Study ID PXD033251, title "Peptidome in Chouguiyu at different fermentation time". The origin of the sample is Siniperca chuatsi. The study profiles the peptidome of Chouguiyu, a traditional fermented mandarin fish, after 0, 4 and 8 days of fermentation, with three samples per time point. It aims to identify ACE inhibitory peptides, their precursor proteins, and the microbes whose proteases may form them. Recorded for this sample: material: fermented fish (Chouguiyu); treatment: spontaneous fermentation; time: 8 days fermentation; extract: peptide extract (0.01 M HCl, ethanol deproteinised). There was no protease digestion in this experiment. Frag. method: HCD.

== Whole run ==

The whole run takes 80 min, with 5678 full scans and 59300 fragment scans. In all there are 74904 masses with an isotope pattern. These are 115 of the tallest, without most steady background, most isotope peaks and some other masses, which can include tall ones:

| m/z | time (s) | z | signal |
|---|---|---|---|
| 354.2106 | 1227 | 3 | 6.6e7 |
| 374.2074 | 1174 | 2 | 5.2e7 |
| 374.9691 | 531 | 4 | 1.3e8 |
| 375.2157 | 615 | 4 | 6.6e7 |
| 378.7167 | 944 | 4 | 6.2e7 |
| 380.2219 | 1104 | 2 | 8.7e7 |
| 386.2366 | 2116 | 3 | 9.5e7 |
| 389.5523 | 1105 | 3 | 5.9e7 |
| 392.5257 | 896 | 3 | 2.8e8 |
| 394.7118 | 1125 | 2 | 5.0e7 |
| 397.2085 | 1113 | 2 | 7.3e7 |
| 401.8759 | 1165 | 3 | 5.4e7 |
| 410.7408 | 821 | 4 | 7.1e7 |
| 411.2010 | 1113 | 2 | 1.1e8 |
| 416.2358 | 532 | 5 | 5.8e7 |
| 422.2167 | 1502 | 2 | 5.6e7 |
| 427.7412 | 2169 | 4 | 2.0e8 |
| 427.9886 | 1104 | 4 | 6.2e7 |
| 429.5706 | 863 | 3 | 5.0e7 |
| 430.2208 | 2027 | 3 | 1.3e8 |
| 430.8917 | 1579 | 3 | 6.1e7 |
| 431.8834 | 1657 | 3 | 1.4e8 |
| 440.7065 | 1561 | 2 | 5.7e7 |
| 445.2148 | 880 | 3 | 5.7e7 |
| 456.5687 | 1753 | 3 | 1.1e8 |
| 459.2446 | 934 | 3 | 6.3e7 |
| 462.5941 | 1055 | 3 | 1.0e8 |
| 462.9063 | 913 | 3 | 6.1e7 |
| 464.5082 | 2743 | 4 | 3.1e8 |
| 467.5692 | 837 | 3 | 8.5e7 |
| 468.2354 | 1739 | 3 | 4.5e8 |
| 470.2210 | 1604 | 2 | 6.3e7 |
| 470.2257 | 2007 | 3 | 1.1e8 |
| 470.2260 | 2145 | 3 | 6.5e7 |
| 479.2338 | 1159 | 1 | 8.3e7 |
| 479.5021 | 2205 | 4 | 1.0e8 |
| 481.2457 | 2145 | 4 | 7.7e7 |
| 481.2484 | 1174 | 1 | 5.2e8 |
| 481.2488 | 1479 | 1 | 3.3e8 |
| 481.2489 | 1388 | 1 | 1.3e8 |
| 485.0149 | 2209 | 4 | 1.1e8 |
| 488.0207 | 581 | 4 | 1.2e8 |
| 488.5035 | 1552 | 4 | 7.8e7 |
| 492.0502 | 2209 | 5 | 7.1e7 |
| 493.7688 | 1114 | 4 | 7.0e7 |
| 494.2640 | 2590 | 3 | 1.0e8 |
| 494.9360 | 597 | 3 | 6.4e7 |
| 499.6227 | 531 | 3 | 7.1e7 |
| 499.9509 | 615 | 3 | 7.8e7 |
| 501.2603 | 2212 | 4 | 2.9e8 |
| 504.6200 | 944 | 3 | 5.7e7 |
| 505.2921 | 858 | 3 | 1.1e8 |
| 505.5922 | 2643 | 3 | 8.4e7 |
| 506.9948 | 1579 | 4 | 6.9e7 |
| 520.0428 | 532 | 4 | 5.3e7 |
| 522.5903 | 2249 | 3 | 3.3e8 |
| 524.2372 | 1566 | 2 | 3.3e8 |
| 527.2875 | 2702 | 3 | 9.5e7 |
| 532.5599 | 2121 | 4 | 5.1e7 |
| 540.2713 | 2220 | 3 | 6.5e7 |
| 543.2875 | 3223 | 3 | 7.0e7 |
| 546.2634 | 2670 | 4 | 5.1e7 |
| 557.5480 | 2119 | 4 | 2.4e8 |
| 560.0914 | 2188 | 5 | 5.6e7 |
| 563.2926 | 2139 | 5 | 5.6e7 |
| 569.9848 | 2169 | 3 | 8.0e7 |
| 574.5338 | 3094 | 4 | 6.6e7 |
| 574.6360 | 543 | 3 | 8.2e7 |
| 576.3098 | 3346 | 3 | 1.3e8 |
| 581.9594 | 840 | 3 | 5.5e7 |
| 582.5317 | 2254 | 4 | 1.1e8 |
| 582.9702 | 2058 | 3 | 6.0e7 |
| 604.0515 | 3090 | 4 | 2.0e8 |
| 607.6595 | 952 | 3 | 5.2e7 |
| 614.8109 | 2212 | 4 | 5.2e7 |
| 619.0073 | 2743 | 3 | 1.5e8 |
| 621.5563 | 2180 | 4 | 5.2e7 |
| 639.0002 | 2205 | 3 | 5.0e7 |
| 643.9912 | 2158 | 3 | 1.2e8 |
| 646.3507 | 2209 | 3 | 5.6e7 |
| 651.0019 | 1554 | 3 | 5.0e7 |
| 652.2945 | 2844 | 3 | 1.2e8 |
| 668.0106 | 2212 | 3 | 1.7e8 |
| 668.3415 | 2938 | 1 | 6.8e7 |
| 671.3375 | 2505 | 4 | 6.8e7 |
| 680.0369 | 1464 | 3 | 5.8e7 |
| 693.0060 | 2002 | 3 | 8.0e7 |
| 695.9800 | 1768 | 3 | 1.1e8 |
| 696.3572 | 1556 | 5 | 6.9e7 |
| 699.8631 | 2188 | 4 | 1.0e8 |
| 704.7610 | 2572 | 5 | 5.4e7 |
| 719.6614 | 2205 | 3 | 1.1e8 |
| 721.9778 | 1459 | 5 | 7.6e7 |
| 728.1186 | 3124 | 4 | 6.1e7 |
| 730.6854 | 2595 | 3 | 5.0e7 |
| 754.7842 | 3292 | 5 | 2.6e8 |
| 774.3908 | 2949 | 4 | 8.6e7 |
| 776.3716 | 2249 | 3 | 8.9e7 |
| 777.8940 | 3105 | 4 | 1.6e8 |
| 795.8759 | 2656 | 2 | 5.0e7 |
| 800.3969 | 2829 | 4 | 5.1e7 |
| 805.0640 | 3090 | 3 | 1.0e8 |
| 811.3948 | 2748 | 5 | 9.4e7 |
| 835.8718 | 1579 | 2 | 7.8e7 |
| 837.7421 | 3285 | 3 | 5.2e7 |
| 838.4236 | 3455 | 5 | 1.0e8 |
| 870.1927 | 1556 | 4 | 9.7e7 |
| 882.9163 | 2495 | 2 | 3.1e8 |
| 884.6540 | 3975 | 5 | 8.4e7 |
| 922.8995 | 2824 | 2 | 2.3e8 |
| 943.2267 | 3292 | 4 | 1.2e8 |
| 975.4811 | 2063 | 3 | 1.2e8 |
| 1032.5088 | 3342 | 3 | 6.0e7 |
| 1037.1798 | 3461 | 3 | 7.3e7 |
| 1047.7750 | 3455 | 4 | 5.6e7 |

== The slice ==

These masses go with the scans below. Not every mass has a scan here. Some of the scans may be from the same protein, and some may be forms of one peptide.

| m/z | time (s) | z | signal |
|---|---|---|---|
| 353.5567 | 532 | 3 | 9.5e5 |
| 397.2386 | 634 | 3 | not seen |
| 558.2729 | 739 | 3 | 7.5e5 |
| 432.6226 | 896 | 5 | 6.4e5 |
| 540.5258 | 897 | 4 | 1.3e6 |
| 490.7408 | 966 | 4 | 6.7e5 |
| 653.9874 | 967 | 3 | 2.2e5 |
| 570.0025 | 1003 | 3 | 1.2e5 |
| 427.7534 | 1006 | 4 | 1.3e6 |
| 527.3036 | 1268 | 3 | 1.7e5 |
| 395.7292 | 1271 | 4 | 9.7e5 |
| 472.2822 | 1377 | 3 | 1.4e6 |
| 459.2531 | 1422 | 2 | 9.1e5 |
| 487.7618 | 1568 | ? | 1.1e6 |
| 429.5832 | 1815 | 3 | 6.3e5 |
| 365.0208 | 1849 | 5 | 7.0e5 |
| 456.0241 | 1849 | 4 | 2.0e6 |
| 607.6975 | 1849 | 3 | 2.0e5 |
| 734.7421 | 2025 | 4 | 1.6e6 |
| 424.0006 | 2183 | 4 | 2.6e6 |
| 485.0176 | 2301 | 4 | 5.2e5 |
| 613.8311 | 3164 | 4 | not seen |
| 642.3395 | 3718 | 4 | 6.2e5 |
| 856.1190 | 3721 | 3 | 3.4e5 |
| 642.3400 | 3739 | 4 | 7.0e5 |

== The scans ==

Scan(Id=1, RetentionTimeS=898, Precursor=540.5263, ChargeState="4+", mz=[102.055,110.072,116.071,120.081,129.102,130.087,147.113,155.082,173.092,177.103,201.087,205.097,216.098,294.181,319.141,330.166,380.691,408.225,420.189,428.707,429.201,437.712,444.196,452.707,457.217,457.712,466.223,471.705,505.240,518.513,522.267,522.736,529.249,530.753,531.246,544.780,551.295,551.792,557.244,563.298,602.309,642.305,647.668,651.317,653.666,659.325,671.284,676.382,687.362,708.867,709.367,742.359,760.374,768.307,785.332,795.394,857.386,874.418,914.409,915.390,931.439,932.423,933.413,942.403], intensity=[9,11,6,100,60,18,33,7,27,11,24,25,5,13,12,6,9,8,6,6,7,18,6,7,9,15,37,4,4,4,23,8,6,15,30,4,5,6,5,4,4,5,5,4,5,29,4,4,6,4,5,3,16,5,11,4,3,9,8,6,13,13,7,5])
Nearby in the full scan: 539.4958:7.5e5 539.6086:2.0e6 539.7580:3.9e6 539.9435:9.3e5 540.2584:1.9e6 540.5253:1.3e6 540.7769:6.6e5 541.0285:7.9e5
Assigned peaks: 147.11 (y1 +K), 563.30 (y4 +ERM), 676.38 (y5 +L), 544.78 (y9²⁺), 653.67 (y16³⁺), 201.09 (b2 +AE), 742.36 (b13²⁺), 129.10 (y1-H2O), 130.09 (y1-NH3), 173.09 (a2), 102.06 (immonium E), 110.07 (immonium H)
Sequences that fit:
1. AEELKKEQDTSSHLERMK, probability 90%

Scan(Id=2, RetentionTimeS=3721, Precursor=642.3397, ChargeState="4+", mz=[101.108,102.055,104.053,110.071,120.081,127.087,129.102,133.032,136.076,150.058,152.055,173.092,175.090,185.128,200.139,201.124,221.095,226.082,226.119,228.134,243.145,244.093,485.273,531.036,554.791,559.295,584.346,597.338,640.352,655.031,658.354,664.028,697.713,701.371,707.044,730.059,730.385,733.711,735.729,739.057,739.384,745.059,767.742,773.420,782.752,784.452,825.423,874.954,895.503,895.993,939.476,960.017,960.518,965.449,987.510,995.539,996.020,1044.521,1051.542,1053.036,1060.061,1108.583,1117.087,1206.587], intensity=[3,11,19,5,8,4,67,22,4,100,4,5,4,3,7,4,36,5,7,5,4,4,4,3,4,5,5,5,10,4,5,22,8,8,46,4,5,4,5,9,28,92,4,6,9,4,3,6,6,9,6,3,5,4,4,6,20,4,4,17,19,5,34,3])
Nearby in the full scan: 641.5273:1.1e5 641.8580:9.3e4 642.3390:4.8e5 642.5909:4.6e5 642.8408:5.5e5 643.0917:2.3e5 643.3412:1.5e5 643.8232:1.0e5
Assigned peaks: 150.06 (y1 +M), 221.10 (y2 +A), 243.15 (b2 +KN), 485.27 (b4 +LE), 584.35 (b5 +V), 784.45 (b7 +TV), 895.50 (b15²⁺), 597.34 (b15³⁺), 960.02 (b16²⁺ +E), 640.35 (b16³⁺), 995.54 (b17²⁺ +A), 664.03 (b17³⁺), 1060.06 (b18²⁺ +E), 707.04 (b18³⁺), 1117.09 (b19²⁺ +N), 745.06 (b19³⁺), 782.75 (b20³⁺ +L), 226.12 (b2-NH3), 1051.54 (b18-NH3²⁺), 1108.58 (b19-NH3²⁺), 101.11 (a1), 185.13 (int. LA), 200.14 (int. NL-CO), 201.12 (int. VT), 226.08 (int. EN-H2O), 228.13 (int. NL), 244.09 (int. EN), 102.06 (immonium E), 104.05 (immonium M), 110.07 (immonium H), 960.52 (b16²⁺ isotope)
Sequences that fit:
1. KNLEVTVKDLQHRLDEAENLAM, probability 99%

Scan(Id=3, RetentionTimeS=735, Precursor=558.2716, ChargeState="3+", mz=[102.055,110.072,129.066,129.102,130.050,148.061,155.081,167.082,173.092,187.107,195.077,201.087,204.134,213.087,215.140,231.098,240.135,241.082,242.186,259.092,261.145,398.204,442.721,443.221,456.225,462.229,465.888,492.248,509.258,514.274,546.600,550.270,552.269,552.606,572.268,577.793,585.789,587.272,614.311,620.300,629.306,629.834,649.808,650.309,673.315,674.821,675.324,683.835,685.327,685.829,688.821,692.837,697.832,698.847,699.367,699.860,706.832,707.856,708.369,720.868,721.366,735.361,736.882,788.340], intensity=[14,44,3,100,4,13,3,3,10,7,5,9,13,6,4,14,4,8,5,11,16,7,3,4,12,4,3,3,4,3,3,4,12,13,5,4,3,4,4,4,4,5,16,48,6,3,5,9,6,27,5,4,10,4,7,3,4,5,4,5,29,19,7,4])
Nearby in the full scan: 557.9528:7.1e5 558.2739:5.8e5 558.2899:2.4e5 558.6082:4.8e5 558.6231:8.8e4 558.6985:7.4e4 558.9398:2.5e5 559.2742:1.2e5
Assigned peaks: 148.06 (y1 +E), 261.15 (y2 +L), 398.20 (y3 +H), 572.27 (y5 +SS), 673.32 (y6 +T), 788.34 (y7 +D), 587.27 (y10²⁺ +KEQ), 707.86 (y12²⁺ +LK), 259.09 (b2 +EE), 706.83 (b12²⁺), 130.05 (y1-H2O), 241.08 (b2-H2O), 585.79 (b10-H2O²⁺), 629.31 (b11-H2O²⁺), 697.83 (b12-H2O²⁺), 102.06 (a1), 231.10 (a2), 552.27 (parent-H2O³⁺), 110.07 (immonium H), 552.61 (parent-H2O³⁺ isotope)
Sequences that fit:
1. EELKKEQDTSSHLE, probability 99%

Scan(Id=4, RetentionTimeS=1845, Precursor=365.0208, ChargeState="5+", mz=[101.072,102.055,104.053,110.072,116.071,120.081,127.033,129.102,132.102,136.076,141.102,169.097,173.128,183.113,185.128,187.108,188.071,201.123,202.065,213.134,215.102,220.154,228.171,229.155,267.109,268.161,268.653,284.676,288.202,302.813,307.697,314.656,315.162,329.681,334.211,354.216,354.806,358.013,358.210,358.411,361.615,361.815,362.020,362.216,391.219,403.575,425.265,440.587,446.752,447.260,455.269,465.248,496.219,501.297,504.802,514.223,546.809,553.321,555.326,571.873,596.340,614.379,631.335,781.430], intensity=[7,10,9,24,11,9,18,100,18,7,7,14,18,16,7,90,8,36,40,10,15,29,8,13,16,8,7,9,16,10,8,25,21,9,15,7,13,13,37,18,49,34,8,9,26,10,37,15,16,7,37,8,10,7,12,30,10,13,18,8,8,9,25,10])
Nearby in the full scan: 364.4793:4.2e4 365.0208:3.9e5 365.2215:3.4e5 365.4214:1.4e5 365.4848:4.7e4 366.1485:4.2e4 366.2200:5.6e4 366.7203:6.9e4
Assigned peaks: 132.10 (y1 +L), 288.20 (y2 +R), 425.27 (y3 +H), 213.13 (y3²⁺), 553.32 (y4 +Q), 781.43 (y6 +DL), 391.22 (y6²⁺), 455.27 (y7²⁺ +K), 504.80 (y8²⁺ +V), 555.33 (y9²⁺ +T), 403.58 (y10³⁺ +V), 129.10 (b2²⁺ +KK), 268.65 (y4-NH3²⁺), 446.75 (y7-NH3²⁺), 546.81 (y9-NH3²⁺), 354.22 (b3-NH3), 596.34 (b5-NH3), 361.62 (parent-NH3⁵⁺), 101.07 (immonium Q), 102.06 (immonium E), 110.07 (immonium H), 361.82 (parent-NH3⁵⁺ isotope)
Sequences that fit:
1. KKNLEVTVKDLQHRL, probability 99%

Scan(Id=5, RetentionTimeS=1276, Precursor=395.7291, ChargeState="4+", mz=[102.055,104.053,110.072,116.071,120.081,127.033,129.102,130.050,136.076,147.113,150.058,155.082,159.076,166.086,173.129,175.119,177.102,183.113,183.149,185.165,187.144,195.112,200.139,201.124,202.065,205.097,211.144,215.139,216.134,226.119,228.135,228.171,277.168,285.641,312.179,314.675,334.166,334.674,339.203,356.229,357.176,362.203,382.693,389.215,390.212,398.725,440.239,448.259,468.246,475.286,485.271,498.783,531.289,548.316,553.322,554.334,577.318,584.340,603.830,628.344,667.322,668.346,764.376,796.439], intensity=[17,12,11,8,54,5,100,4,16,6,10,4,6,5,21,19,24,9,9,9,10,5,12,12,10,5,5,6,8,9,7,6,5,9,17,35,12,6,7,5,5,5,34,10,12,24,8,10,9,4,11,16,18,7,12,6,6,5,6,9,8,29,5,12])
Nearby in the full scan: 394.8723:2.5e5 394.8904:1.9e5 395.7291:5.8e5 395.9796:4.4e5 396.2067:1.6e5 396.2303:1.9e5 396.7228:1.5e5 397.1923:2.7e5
Assigned peaks: 175.12 (y1 +R), 312.18 (y2 +H), 440.24 (y3 +Q), 553.32 (y4 +L), 277.17 (y4²⁺), 668.35 (y5 +D), 334.67 (y5²⁺), 796.44 (y6 +K), 398.73 (y6²⁺), 448.26 (y7²⁺ +V), 498.78 (y8²⁺ +T), 548.32 (y9²⁺ +V), 356.23 (b3 +KNL), 485.27 (b4 +E), 584.34 (b5 +V), 390.21 (y6-NH3²⁺), 603.83 (y10-H2O²⁺), 226.12 (b2-NH3), 339.20 (b3-NH3), 468.25 (b4-NH3), 357.18 (int. NLE), 102.06 (immonium E), 110.07 (immonium H)
Sequences that fit:
1. KNLEVTVKDLQHR, probability 99%

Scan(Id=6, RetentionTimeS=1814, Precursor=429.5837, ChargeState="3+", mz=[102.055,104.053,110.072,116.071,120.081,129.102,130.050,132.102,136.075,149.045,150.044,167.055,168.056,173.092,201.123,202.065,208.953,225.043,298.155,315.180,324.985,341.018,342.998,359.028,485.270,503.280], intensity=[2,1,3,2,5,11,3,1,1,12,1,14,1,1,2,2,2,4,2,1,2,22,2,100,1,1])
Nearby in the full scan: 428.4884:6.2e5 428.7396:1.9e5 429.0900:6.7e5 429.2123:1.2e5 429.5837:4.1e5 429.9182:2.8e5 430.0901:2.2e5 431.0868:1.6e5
Assigned peaks: 503.28 (y4), 485.27 (b4), 130.05 (y1-NH3), 102.06 (immonium E)
Sequences that fit:
1. KNLEVTVKDLQ, probability 60%

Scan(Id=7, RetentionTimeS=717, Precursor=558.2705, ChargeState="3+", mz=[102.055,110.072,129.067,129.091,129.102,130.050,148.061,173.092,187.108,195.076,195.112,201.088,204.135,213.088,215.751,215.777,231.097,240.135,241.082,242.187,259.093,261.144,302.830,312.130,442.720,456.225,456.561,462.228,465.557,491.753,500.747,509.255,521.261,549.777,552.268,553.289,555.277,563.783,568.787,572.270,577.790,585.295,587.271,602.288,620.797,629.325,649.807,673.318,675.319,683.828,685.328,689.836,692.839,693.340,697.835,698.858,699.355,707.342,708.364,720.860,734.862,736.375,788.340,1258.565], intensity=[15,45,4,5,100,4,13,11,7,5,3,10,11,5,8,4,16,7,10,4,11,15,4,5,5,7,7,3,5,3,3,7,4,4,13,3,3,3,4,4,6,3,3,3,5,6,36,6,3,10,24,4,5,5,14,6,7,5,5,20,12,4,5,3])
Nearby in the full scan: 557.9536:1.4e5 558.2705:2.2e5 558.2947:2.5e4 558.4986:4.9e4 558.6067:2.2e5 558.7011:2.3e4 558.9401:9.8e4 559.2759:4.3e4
The same precursor as scan 3 and at about the same time. Recurring here: scan 3's b2, y1, y2, y5, y6, y7 and y10²⁺.
Assigned peaks: 148.06 (y1 +E), 261.14 (y2 +L), 572.27 (y5 +SSH), 673.32 (y6 +T), 788.34 (y7 +D), 587.27 (y10²⁺ +KEQ), 259.09 (b2 +EE), 500.75 (b8²⁺), 130.05 (y1-H2O), 698.86 (y12-H2O²⁺), 699.36 (y12-NH3²⁺), 241.08 (b2-H2O), 491.75 (b8-H2O²⁺), 1258.57 (b11-NH3), 697.84 (b12-H2O²⁺), 102.06 (a1), 231.10 (a2), 552.27 (parent-H2O³⁺), 312.13 (int. SSH), 110.07 (immonium H)
Sequences that fit:
1. EELKKEQDTSSHLE, probability 90%

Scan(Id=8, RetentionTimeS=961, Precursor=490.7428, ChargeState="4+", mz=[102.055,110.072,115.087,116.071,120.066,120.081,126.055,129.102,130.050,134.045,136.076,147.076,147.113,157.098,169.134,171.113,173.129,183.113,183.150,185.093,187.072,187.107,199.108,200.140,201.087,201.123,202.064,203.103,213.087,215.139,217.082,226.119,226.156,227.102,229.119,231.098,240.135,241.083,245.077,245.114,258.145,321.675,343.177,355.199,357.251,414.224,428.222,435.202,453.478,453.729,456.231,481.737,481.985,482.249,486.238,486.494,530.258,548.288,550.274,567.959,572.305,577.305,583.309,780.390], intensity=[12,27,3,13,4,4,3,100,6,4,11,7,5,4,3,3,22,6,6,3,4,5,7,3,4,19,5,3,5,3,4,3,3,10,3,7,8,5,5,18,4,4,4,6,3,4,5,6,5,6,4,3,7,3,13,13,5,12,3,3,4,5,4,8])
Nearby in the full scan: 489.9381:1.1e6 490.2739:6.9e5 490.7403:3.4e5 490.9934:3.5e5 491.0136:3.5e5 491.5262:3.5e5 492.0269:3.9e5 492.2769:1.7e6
Assigned peaks: 435.20 (y3 +ERM), 548.29 (y4 +L), 343.18 (y5²⁺ +H), 229.12 (y5³⁺), 530.26 (y13³⁺), 567.96 (y14³⁺ +L), 241.08 (b2-H2O), 102.06 (a1), 231.10 (a2), 486.24 (parent-H2O⁴⁺), 486.49 (parent-NH3⁴⁺), 110.07 (immonium H)
Sequences that fit:
1. EELKKEQDTSSHLERM, probability 90%

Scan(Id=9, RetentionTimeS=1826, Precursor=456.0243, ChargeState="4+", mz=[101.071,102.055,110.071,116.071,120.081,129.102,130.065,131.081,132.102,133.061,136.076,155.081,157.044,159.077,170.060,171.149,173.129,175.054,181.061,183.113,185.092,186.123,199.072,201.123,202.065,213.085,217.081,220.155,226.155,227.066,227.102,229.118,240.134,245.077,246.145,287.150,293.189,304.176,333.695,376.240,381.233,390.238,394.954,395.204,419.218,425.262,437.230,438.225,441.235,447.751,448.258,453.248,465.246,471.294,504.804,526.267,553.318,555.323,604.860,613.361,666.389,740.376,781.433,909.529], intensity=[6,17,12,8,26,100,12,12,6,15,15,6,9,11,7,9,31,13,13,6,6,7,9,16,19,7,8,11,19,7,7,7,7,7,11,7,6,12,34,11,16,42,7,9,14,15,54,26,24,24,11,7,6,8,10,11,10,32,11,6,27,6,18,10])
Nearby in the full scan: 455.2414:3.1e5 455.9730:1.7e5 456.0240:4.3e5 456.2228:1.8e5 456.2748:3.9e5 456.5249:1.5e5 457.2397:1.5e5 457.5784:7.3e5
The same neutral mass as scan 4, at another charge and at about the same time. Shared peaks include scan 4's b2²⁺, y1, y3, y4, y6, y8²⁺ and y9²⁺.
Assigned peaks: 132.10 (y1 +L), 425.26 (y3 +HR), 553.32 (y4 +Q), 781.43 (y6 +DL), 909.53 (y7 +K), 504.80 (y8²⁺ +V), 555.32 (y9²⁺ +T), 604.86 (y10²⁺ +V), 129.10 (b2²⁺ +KK), 186.12 (b3²⁺ +N), 613.36 (b5 +LE), 101.07 (immonium Q), 102.06 (immonium E), 110.07 (immonium H)
Sequences that fit:
1. KKNLEVTVKDLQHRL, probability 99%

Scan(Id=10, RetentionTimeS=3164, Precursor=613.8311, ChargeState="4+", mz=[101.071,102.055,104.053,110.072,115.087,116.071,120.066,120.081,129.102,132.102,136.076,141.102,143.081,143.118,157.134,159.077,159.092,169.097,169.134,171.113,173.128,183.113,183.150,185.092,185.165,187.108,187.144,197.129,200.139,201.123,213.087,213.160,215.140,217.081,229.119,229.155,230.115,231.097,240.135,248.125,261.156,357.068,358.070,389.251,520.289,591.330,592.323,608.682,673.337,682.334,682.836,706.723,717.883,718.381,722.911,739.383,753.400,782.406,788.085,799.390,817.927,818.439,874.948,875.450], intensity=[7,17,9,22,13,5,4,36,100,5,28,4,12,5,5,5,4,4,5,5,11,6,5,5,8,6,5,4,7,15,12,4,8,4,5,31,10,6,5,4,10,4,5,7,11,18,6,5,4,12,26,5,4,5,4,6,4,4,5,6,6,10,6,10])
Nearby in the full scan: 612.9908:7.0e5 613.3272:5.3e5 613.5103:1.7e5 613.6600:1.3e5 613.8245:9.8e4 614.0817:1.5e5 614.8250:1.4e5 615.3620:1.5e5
Assigned peaks: 261.16 (y3 +GGK), 389.25 (y4 +K), 520.29 (y5 +M), 591.33 (y6 +A), 718.38 (y19³⁺), 201.12 (b2 +VT), 717.88 (b12²⁺), 753.40 (b13²⁺ +A), 817.93 (b14²⁺ +E), 874.95 (b15²⁺ +N), 129.10 (y1-H2O), 187.11 (y2-NH3), 183.11 (b2-H2O), 173.13 (a2), 101.07 (immonium Q), 102.06 (immonium E), 104.05 (immonium M), 110.07 (immonium H), 875.45 (b15²⁺ isotope)
Sequences that fit:
1. VTVKDLQHRLDEAENLAMKGGK, probability 90%

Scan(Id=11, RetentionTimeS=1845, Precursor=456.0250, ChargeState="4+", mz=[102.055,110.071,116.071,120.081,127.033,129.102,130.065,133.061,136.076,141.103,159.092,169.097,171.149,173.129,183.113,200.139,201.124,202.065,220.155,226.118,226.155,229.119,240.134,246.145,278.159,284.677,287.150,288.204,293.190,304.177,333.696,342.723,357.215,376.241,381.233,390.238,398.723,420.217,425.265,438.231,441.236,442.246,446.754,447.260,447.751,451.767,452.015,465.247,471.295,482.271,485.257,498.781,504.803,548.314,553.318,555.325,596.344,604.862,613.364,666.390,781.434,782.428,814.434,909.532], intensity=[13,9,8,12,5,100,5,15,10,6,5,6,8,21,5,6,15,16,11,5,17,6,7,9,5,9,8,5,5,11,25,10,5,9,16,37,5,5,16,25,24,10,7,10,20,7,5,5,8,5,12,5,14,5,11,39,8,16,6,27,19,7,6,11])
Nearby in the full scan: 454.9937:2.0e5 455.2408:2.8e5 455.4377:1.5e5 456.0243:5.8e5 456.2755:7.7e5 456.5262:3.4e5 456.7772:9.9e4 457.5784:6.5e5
The same precursor as scan 9 and at about the same time. The peaks in common include that scan's b5, y3, y4, y6, y7, y8²⁺, y9²⁺ and y10²⁺.
Assigned peaks: 288.20 (y2 +RL), 425.27 (y3 +H), 553.32 (y4 +Q), 781.43 (y6 +DL), 909.53 (y7 +K), 504.80 (y8²⁺ +V), 555.33 (y9²⁺ +T), 604.86 (y10²⁺ +V), 129.10 (b2²⁺ +KK), 613.36 (b5 +NLE), 446.75 (y7-NH3²⁺), 596.34 (b5-NH3), 451.77 (parent-NH3⁴⁺), 357.22 (int. KDL), 102.06 (immonium E), 110.07 (immonium H), 452.02 (parent-NH3⁴⁺ isotope)
Sequences that fit:
1. KKNLEVTVKDLQHRL, probability 99%

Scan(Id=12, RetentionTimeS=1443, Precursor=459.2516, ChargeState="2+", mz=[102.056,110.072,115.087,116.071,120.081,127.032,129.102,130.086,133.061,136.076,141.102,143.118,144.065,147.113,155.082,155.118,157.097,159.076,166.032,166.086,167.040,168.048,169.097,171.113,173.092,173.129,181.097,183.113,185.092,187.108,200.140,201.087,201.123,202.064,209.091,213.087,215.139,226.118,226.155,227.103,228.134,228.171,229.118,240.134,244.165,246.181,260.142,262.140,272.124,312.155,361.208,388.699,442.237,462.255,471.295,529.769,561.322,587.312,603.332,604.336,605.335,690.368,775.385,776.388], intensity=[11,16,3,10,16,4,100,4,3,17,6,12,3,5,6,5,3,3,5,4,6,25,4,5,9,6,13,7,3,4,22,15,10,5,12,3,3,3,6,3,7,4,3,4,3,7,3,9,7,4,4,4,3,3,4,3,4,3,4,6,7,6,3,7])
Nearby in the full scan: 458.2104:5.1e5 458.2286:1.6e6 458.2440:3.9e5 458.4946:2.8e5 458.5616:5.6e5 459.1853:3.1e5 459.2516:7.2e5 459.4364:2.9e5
Assigned peaks: 262.14 (y2 +KD), 361.21 (y3 +V), 462.26 (y4 +T), 561.32 (y5 +V), 690.37 (y6 +E), 228.13 (b2 +NL), 200.14 (a2), 102.06 (immonium E)
Sequences that fit:
1. NLEVTVKD, probability 90%

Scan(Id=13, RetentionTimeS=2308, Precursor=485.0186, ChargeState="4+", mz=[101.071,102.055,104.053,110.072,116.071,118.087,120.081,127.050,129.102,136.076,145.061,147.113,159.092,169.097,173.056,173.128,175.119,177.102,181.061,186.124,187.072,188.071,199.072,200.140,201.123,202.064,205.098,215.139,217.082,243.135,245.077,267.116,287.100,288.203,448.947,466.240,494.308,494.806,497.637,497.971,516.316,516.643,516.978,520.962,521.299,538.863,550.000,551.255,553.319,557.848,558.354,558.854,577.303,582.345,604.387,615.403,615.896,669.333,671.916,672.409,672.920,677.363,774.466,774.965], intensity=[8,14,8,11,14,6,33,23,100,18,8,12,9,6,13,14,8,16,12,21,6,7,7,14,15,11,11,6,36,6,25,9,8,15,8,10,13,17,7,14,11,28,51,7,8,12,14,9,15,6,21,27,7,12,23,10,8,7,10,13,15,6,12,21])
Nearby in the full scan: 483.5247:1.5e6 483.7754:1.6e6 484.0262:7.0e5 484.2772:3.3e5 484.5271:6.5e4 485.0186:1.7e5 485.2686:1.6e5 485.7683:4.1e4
Compared with scan 5, the neutral mass is about 357.16 Da heavier. Shifted by that mass, divided by the ion's charge: scan 5's y2 to 669.33 (y5 here), y6²⁺ to 577.30 (y9²⁺ here), y8²⁺ to 677.36 (y11²⁺ here).
Assigned peaks: 669.33 (y5), 577.30 (y9²⁺), 677.36 (y11²⁺ +TV), 521.30 (b13³⁺), 245.08 (y2-H2O), 101.07 (immonium Q), 102.06 (immonium E), 110.07 (immonium H)
Sequences that fit:
1. KNLEVTVKDLQHRLDE, probability 90%

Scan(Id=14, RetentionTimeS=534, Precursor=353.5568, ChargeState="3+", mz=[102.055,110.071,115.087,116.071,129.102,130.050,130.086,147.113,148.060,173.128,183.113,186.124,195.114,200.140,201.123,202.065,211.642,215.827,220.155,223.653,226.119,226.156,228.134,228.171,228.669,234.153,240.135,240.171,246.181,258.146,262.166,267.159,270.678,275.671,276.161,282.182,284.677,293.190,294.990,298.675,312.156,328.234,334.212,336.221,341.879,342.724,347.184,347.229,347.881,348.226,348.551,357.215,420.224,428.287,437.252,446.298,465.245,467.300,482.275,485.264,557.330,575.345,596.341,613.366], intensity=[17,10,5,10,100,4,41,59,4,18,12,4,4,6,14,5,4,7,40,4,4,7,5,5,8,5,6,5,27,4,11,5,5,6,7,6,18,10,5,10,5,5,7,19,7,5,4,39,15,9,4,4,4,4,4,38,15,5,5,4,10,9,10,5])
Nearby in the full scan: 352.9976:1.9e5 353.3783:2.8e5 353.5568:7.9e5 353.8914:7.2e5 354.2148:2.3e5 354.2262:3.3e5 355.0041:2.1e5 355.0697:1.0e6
Compared with scan 9, this peptide measures about 762.42 Da lighter. The peaks in common include that scan's b2²⁺, b3²⁺ and b5. Shifted by that mass, divided by the ion's charge: scan 9's y7 to 147.11 (y1 here), y10²⁺ to 223.65 (y4²⁺ here).
Assigned peaks: 147.11 (y1 +K), 246.18 (y2 +V), 347.23 (y3 +T), 446.30 (y4 +V), 223.65 (y4²⁺), 575.35 (y5 +E), 129.10 (b2²⁺ +KK), 186.12 (b3²⁺ +N), 613.37 (b5 +LE), 130.09 (y1-NH3), 228.17 (y2-H2O), 428.29 (y4-H2O), 557.33 (y5-H2O), 240.17 (b2-NH3), 467.30 (b4-NH3), 234.15 (b4-NH3²⁺), 596.34 (b5-NH3), 298.68 (b5-NH3²⁺), 347.88 (parent-NH3³⁺), 173.13 (int. VT-CO), 183.11 (int. VT-H2O), 200.14 (int. NL-CO), 201.12 (int. VT), 228.13 (int. NL), 102.06 (immonium E)
Sequences that fit:
1. KKNLEVTVK, probability 99%

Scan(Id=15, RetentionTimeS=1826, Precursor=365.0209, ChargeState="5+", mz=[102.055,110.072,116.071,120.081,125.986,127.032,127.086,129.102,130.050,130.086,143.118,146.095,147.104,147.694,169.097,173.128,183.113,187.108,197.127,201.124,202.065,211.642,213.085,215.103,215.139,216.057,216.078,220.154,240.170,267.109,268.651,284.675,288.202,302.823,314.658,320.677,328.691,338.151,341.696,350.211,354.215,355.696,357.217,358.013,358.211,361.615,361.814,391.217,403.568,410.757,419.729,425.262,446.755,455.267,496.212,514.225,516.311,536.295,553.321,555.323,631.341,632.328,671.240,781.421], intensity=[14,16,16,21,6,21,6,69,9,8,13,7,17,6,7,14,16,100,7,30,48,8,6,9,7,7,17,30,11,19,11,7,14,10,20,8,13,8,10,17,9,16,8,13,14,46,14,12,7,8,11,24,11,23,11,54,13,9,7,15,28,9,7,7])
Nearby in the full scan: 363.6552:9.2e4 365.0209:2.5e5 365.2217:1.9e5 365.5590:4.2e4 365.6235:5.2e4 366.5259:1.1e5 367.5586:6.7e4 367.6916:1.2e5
The same neutral mass as scan 9, in a different charge state and at about the same time. Recurring here: that scan's b2²⁺, y3, y4, y6 and y9²⁺.
Assigned peaks: 288.20 (y2 +RL), 425.26 (y3 +H), 553.32 (y4 +Q), 781.42 (y6 +DL), 391.22 (y6²⁺), 455.27 (y7²⁺ +K), 555.32 (y9²⁺ +TV), 403.57 (y10³⁺ +V), 129.10 (b2²⁺ +KK), 536.30 (y4-NH3), 268.65 (y4-NH3²⁺), 446.76 (y7-NH3²⁺), 240.17 (b2-NH3), 354.22 (b3-NH3), 361.62 (parent-NH3⁵⁺), 102.06 (immonium E), 110.07 (immonium H), 361.81 (parent-NH3⁵⁺ isotope)
Sequences that fit:
1. KKNLEVTVKDLQHRL, probability 99%

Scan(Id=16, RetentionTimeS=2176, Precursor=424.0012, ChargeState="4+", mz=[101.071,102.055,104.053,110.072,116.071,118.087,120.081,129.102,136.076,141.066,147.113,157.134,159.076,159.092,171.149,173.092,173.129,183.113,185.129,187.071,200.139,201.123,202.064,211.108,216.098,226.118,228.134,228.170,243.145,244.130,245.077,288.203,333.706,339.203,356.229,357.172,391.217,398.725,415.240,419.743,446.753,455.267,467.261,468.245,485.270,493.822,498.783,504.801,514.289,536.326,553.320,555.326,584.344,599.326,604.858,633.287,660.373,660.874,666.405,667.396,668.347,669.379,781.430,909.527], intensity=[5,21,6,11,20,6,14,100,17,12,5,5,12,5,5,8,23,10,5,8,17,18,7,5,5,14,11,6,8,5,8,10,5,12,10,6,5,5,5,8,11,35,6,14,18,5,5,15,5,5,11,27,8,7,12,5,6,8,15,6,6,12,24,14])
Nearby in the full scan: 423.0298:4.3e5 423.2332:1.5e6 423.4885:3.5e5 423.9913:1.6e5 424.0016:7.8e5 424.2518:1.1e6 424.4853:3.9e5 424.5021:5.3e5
Against scan 5, this peptide measures about 113.09 Da heavier. Shared peaks include that scan's b3, b4 and b5. Shifted by that mass, divided by the ion's charge: that scan's y1 to 288.20 (y2 here), y3 to 553.32 (y4 here), y4 to 666.41 (y5 here), y4²⁺ to 333.71 (y5²⁺ here), y5 to 781.43 (y6 here).
Assigned peaks: 288.20 (y2 +RL), 553.32 (y4 +QH), 666.41 (y5 +L), 333.71 (y5²⁺), 781.43 (y6 +D), 391.22 (y6²⁺), 909.53 (y7 +K), 455.27 (y7²⁺), 504.80 (y8²⁺ +V), 555.33 (y9²⁺ +T), 604.86 (y10²⁺ +V), 669.38 (y11²⁺ +E), 243.15 (b2 +KN), 356.23 (b3 +L), 485.27 (b4 +E), 584.34 (b5 +V), 514.29 (b9²⁺), 446.75 (y7-NH3²⁺), 660.37 (y11-H2O²⁺), 226.12 (b2-NH3), 339.20 (b3-NH3), 467.26 (b4-H2O), 468.25 (b4-NH3), 419.74 (parent-NH3⁴⁺), 173.13 (int. VT-CO), 183.11 (int. VT-H2O), 200.14 (int. NL-CO), 201.12 (int. VT), 228.13 (int. NL), 228.17 (int. VK), 244.13 (int. KD), 101.07 (immonium Q), 102.06 (immonium E), 110.07 (immonium H), 660.87 (y11-H2O²⁺ isotope)
Sequences that fit:
1. KNLEVTVKDLQHRL, probability 99%

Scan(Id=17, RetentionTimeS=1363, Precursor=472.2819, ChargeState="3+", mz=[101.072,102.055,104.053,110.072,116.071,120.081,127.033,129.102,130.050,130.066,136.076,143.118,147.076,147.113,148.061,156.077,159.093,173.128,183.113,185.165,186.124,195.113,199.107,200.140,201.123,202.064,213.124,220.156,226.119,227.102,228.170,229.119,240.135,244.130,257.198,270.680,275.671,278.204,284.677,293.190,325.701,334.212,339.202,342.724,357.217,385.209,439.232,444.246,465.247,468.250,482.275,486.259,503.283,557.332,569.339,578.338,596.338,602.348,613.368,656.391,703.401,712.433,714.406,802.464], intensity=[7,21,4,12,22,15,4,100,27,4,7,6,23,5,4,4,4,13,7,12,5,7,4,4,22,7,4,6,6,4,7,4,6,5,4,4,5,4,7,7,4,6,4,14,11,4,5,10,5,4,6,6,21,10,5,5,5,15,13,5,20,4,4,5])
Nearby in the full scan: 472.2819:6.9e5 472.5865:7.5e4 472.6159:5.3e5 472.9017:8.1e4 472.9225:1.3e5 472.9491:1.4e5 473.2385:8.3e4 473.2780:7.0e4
Against scan 14, this peptide measures about 356.18 Da heavier. The peaks in common include scan 14's b2²⁺, b3²⁺ and b5. Shifted by that mass: scan 14's y1 to 503.28 (y4 here), y2 to 602.35 (y5 here), y3 to 703.40 (y6 here), y4 to 802.46 (y7 here).
Assigned peaks: 147.08 (y1 +Q), 503.28 (y4 +KDL), 602.35 (y5 +V), 703.40 (y6 +T), 802.46 (y7 +V), 257.20 (b2 +KK), 129.10 (b2²⁺), 186.12 (b3²⁺ +N), 613.37 (b5 +LE), 712.43 (b6 +V), 578.34 (b10²⁺), 130.05 (y1-NH3), 486.26 (y4-NH3), 596.34 (b5-NH3), 569.34 (b10-H2O²⁺), 173.13 (int. VT-CO), 183.11 (int. VT-H2O), 201.12 (int. VT), 228.17 (int. VK), 229.12 (int. EV), 244.13 (int. KD), 444.25 (int. TVKD), 101.07 (immonium Q), 102.06 (immonium E)
Sequences that fit:
1. KKNLEVTVKDLQ, probability 99%

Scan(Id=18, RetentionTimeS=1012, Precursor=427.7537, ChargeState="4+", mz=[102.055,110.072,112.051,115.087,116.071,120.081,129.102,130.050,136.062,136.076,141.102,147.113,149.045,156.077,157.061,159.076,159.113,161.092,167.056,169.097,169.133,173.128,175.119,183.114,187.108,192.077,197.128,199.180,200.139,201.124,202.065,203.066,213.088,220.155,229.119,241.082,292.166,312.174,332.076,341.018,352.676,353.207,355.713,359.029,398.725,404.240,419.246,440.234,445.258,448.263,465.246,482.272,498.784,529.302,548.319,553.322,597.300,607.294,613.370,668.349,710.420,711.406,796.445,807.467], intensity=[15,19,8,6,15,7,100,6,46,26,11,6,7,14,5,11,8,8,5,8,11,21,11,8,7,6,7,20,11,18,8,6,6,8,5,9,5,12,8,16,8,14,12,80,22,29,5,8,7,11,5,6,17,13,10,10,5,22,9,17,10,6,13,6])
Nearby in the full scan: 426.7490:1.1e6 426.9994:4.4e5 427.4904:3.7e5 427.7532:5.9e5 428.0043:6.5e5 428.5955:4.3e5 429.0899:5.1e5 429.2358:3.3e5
Compared with scan 4, the neutral mass is about 113.08 Da lighter. Recurring here: that scan's b2²⁺. Shifted by that mass, divided by the ion's charge: scan 4's y2 to 175.12 (y1 here), y4 to 440.23 (y3 here), y6 to 668.35 (y5 here), y7²⁺ to 398.73 (y6²⁺ here), y8²⁺ to 448.26 (y7²⁺ here).
Assigned peaks: 175.12 (y1 +R), 312.17 (y2 +H), 440.23 (y3 +Q), 553.32 (y4 +L), 668.35 (y5 +D), 796.45 (y6 +K), 398.73 (y6²⁺), 448.26 (y7²⁺ +V), 498.78 (y8²⁺ +T), 548.32 (y9²⁺ +V), 129.10 (b2²⁺ +KK), 613.37 (b5 +NLE), 102.06 (immonium E), 110.07 (immonium H)
Sequences that fit:
1. KKNLEVTVKDLQHR, probability 99%

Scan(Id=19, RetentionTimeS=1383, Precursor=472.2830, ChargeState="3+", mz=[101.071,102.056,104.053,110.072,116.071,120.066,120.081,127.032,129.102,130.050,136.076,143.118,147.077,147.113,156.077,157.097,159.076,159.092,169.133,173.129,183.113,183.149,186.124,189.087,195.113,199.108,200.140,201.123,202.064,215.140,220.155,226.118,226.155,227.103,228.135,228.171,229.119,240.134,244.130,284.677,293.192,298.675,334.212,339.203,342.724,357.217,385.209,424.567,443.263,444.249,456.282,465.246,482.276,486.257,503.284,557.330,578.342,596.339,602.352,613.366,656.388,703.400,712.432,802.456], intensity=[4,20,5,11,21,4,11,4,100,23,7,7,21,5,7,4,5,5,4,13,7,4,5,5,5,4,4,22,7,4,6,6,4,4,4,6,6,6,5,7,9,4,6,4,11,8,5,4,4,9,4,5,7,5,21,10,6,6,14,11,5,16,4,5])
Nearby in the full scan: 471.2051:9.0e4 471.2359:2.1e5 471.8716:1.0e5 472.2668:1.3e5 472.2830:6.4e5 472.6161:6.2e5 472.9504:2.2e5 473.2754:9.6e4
The same precursor as scan 17 and at about the same time. Recurring here: scan 17's b3²⁺, b5, b6, b10²⁺, y1, y4, y5 and y6.
Assigned peaks: 147.08 (y1 +Q), 503.28 (y4 +KDL), 602.35 (y5 +V), 703.40 (y6 +T), 129.10 (b2²⁺ +KK), 186.12 (b3²⁺ +N), 613.37 (b5 +LE), 712.43 (b6 +V), 578.34 (b10²⁺), 130.05 (y1-NH3), 486.26 (y4-NH3), 596.34 (b5-NH3), 298.68 (b5-NH3²⁺), 173.13 (int. VT-CO), 183.11 (int. VT-H2O), 200.14 (int. NL-CO), 201.12 (int. VT), 228.14 (int. NL), 228.17 (int. VK), 229.12 (int. EV), 244.13 (int. KD), 444.25 (int. TVKD), 456.28 (int. VKDL), 101.07 (immonium Q), 102.06 (immonium E)
Sequences that fit:
1. KKNLEVTVKDLQ, probability 99%

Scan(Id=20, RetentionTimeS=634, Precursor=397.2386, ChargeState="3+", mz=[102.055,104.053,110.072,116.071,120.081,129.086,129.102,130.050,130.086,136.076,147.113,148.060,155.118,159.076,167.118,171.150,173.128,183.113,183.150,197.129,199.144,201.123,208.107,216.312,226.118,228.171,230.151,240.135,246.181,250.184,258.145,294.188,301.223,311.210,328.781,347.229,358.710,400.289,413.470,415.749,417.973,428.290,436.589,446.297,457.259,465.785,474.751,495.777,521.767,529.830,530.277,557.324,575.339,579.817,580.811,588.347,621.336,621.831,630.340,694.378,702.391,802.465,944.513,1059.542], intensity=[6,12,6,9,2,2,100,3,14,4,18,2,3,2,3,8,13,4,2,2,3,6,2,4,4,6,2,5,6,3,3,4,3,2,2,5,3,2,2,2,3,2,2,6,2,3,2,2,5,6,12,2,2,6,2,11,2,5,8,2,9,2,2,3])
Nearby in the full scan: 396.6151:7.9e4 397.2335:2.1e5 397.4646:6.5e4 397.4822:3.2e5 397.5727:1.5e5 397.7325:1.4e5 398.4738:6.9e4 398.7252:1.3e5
Compared with scan 14, the neutral mass is about 131.05 Da heavier. Shared peaks include scan 14's y1, y2, y3, y4 and y5.
Assigned peaks: 147.11 (y1 +K), 246.18 (y2 +V), 347.23 (y3 +T), 446.30 (y4 +V), 575.34 (y5 +E), 802.47 (y7 +NL), 465.79 (y8²⁺ +K), 529.83 (y9²⁺ +K), 944.51 (b8), 129.10 (y1-H2O), 130.09 (y1-NH3), 228.17 (y2-H2O), 428.29 (y4-H2O), 557.32 (y5-H2O), 102.06 (immonium E), 104.05 (immonium M)
Sequences that fit:
1. MKKNLEVTVK, probability 99%

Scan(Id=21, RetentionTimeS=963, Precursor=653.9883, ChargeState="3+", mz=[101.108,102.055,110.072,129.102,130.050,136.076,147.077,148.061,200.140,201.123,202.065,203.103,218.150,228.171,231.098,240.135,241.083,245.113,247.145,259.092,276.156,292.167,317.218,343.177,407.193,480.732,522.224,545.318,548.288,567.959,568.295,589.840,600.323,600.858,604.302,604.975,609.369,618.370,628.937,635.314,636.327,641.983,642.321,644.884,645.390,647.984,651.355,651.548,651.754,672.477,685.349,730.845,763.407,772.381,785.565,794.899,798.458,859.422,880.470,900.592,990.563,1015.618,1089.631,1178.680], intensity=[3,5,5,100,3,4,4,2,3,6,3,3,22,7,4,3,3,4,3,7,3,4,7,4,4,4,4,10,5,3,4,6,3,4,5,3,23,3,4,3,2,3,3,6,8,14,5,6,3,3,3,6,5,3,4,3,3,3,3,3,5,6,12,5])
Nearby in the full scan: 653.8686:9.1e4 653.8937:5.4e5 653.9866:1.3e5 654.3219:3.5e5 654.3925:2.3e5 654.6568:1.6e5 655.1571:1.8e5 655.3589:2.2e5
The same neutral mass as scan 8, at another charge and at about the same time. Recurring here: that scan's y4, y5²⁺ and y14³⁺.
Assigned peaks: 548.29 (y4), 685.35 (y5 +H), 343.18 (y5²⁺), 772.38 (y6 +S), 859.42 (y7 +S), 480.73 (y8²⁺ +T), 730.85 (y12²⁺), 794.90 (y13²⁺ +K), 567.96 (y14³⁺ +L), 259.09 (b2 +EE), 241.08 (b2-H2O), 102.06 (a1), 231.10 (a2), 647.98 (parent-H2O³⁺), 101.11 (immonium K), 110.07 (immonium H), 568.30 (y14³⁺ isotope)
Sequences that fit:
1. EELKKEQDTSSHLERM, probability 99%

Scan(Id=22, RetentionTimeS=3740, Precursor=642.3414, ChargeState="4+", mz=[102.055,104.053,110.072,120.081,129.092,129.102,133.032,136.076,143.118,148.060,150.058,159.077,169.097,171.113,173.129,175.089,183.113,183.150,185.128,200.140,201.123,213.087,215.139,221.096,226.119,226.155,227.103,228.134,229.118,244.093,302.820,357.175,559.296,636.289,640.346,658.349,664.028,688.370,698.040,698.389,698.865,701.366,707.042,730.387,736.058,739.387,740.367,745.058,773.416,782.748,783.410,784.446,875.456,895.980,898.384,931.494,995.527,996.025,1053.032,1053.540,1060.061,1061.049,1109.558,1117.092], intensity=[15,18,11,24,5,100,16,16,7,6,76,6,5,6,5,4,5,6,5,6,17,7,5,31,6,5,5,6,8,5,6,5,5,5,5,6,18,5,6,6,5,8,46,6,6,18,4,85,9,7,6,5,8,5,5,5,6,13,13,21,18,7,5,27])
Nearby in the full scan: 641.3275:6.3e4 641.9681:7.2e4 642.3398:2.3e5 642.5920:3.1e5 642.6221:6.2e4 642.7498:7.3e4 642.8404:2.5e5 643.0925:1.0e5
The same precursor as scan 2 and at about the same time. The peaks in common include that scan's b17³⁺, b18²⁺, b18³⁺, b19²⁺, b19³⁺, b20³⁺, y1 and y2.
Assigned peaks: 150.06 (y1 +M), 221.10 (y2 +A), 640.35 (b16³⁺), 664.03 (b17³⁺ +A), 1060.06 (b18²⁺ +E), 707.04 (b18³⁺), 1117.09 (b19²⁺ +N), 745.06 (b19³⁺), 782.75 (b20³⁺ +L), 226.12 (b2-NH3), 173.13 (int. VT-CO), 183.11 (int. VT-H2O), 185.13 (int. LA), 200.14 (int. NL-CO), 201.12 (int. VT), 228.13 (int. NL), 229.12 (int. EV), 244.09 (int. EN), 357.18 (int. NLE), 102.06 (immonium E), 104.05 (immonium M), 110.07 (immonium H)
Sequences that fit:
1. KNLEVTVKDLQHRLDEAENLAM, probability 90%

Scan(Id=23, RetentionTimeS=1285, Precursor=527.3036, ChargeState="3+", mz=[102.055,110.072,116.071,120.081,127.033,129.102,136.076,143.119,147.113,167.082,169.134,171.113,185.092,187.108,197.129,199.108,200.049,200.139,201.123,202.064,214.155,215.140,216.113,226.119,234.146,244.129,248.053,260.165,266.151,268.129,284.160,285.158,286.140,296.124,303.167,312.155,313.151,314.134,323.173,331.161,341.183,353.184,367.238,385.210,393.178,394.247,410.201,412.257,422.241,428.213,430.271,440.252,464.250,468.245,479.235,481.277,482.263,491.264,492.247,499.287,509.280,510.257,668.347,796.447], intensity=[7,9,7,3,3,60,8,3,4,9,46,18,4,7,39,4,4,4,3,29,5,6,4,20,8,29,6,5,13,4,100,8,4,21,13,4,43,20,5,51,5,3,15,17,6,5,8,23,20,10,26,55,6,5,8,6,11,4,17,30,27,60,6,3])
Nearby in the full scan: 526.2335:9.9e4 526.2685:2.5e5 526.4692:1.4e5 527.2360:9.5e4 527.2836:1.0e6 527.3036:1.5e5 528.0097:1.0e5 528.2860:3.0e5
Assigned peaks: 668.35 (y5), 796.45 (y6 +K), 226.12 (b2-NH3), 468.25 (b4-NH3), 284.16 (b5-NH3²⁺), 102.06 (immonium E), 110.07 (immonium H)
Sequences that fit:
1. KNLEVTVKDLQHR, probability 60%

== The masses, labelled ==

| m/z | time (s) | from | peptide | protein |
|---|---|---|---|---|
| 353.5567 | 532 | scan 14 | KKNLEVTVK | Fast skeletal muscle myosin heavy chain isoform 3 (G0YU50) |
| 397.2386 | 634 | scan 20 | MKKNLEVTVK | Fast skeletal muscle myosin heavy chain isoform 3 (G0YU50) |
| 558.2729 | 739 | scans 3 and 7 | EELKKEQDTSSHLE | Fast skeletal muscle myosin heavy chain isoform 3 (G0YU50) |
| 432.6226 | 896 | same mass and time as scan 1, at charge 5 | AEELKKEQDTSSHLERMK | Fast skeletal muscle myosin heavy chain isoform 3 (G0YU50) |
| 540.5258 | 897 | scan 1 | AEELKKEQDTSSHLERMK | Fast skeletal muscle myosin heavy chain isoform 3 (G0YU50) |
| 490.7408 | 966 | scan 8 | EELKKEQDTSSHLERM | Fast skeletal muscle myosin heavy chain isoform 3 (G0YU50) |
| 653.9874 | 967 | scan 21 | EELKKEQDTSSHLERM | Fast skeletal muscle myosin heavy chain isoform 3 (G0YU50) |
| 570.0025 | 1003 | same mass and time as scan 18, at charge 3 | KKNLEVTVKDLQHR | Fast skeletal muscle myosin heavy chain isoform 3 (G0YU50) |
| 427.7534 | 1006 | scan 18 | KKNLEVTVKDLQHR | Fast skeletal muscle myosin heavy chain isoform 3 (G0YU50) |
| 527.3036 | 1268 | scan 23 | KNLEVTVKDLQHR (uncertain) | Fast skeletal muscle myosin heavy chain isoform 3 (G0YU50), if the peptide is right |
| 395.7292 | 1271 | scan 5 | KNLEVTVKDLQHR | Fast skeletal muscle myosin heavy chain isoform 3 (G0YU50) |
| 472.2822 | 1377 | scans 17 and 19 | KKNLEVTVKDLQ | Fast skeletal muscle myosin heavy chain isoform 3 (G0YU50) |
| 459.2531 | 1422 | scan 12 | NLEVTVKD | Fast skeletal muscle myosin heavy chain isoform 3 (G0YU50) |
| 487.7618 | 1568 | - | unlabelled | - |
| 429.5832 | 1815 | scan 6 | KNLEVTVKDLQ (uncertain) | Fast skeletal muscle myosin heavy chain isoform 3 (G0YU50), if the peptide is right |
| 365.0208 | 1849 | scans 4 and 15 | KKNLEVTVKDLQHRL | Fast skeletal muscle myosin heavy chain isoform 3 (G0YU50) |
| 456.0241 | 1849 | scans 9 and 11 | KKNLEVTVKDLQHRL | Fast skeletal muscle myosin heavy chain isoform 3 (G0YU50) |
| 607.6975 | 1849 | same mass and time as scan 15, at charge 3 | KKNLEVTVKDLQHRL | Fast skeletal muscle myosin heavy chain isoform 3 (G0YU50) |
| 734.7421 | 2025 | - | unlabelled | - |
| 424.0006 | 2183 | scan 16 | KNLEVTVKDLQHRL | Fast skeletal muscle myosin heavy chain isoform 3 (G0YU50) |
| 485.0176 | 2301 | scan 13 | KNLEVTVKDLQHRLDE | Fast skeletal muscle myosin heavy chain isoform 3 (G0YU50) |
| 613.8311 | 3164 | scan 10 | VTVKDLQHRLDEAENLAMKGGK | Fast skeletal muscle myosin heavy chain isoform 3 (G0YU50) |
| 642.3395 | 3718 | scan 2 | KNLEVTVKDLQHRLDEAENLAM | Fast skeletal muscle myosin heavy chain isoform 3 (G0YU50) |
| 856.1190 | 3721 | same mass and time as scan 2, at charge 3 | KNLEVTVKDLQHRLDEAENLAM | Fast skeletal muscle myosin heavy chain isoform 3 (G0YU50) |
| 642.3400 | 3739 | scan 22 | KNLEVTVKDLQHRLDEAENLAM | Fast skeletal muscle myosin heavy chain isoform 3 (G0YU50) |

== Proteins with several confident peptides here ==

- Scans 1, 2, 3, 4, 5, 7, 8, 9, 10, 11, 12, 13, 14, 15, 16, 17, 18, 19, 20, 21 and 22: 14 peptides of Fast skeletal muscle myosin heavy chain isoform 3 (G0YU50, Siniperca chuatsi). These scans cover residues 1769-1812 of its 1937 residues. Scans 6 and 23 may belong here too.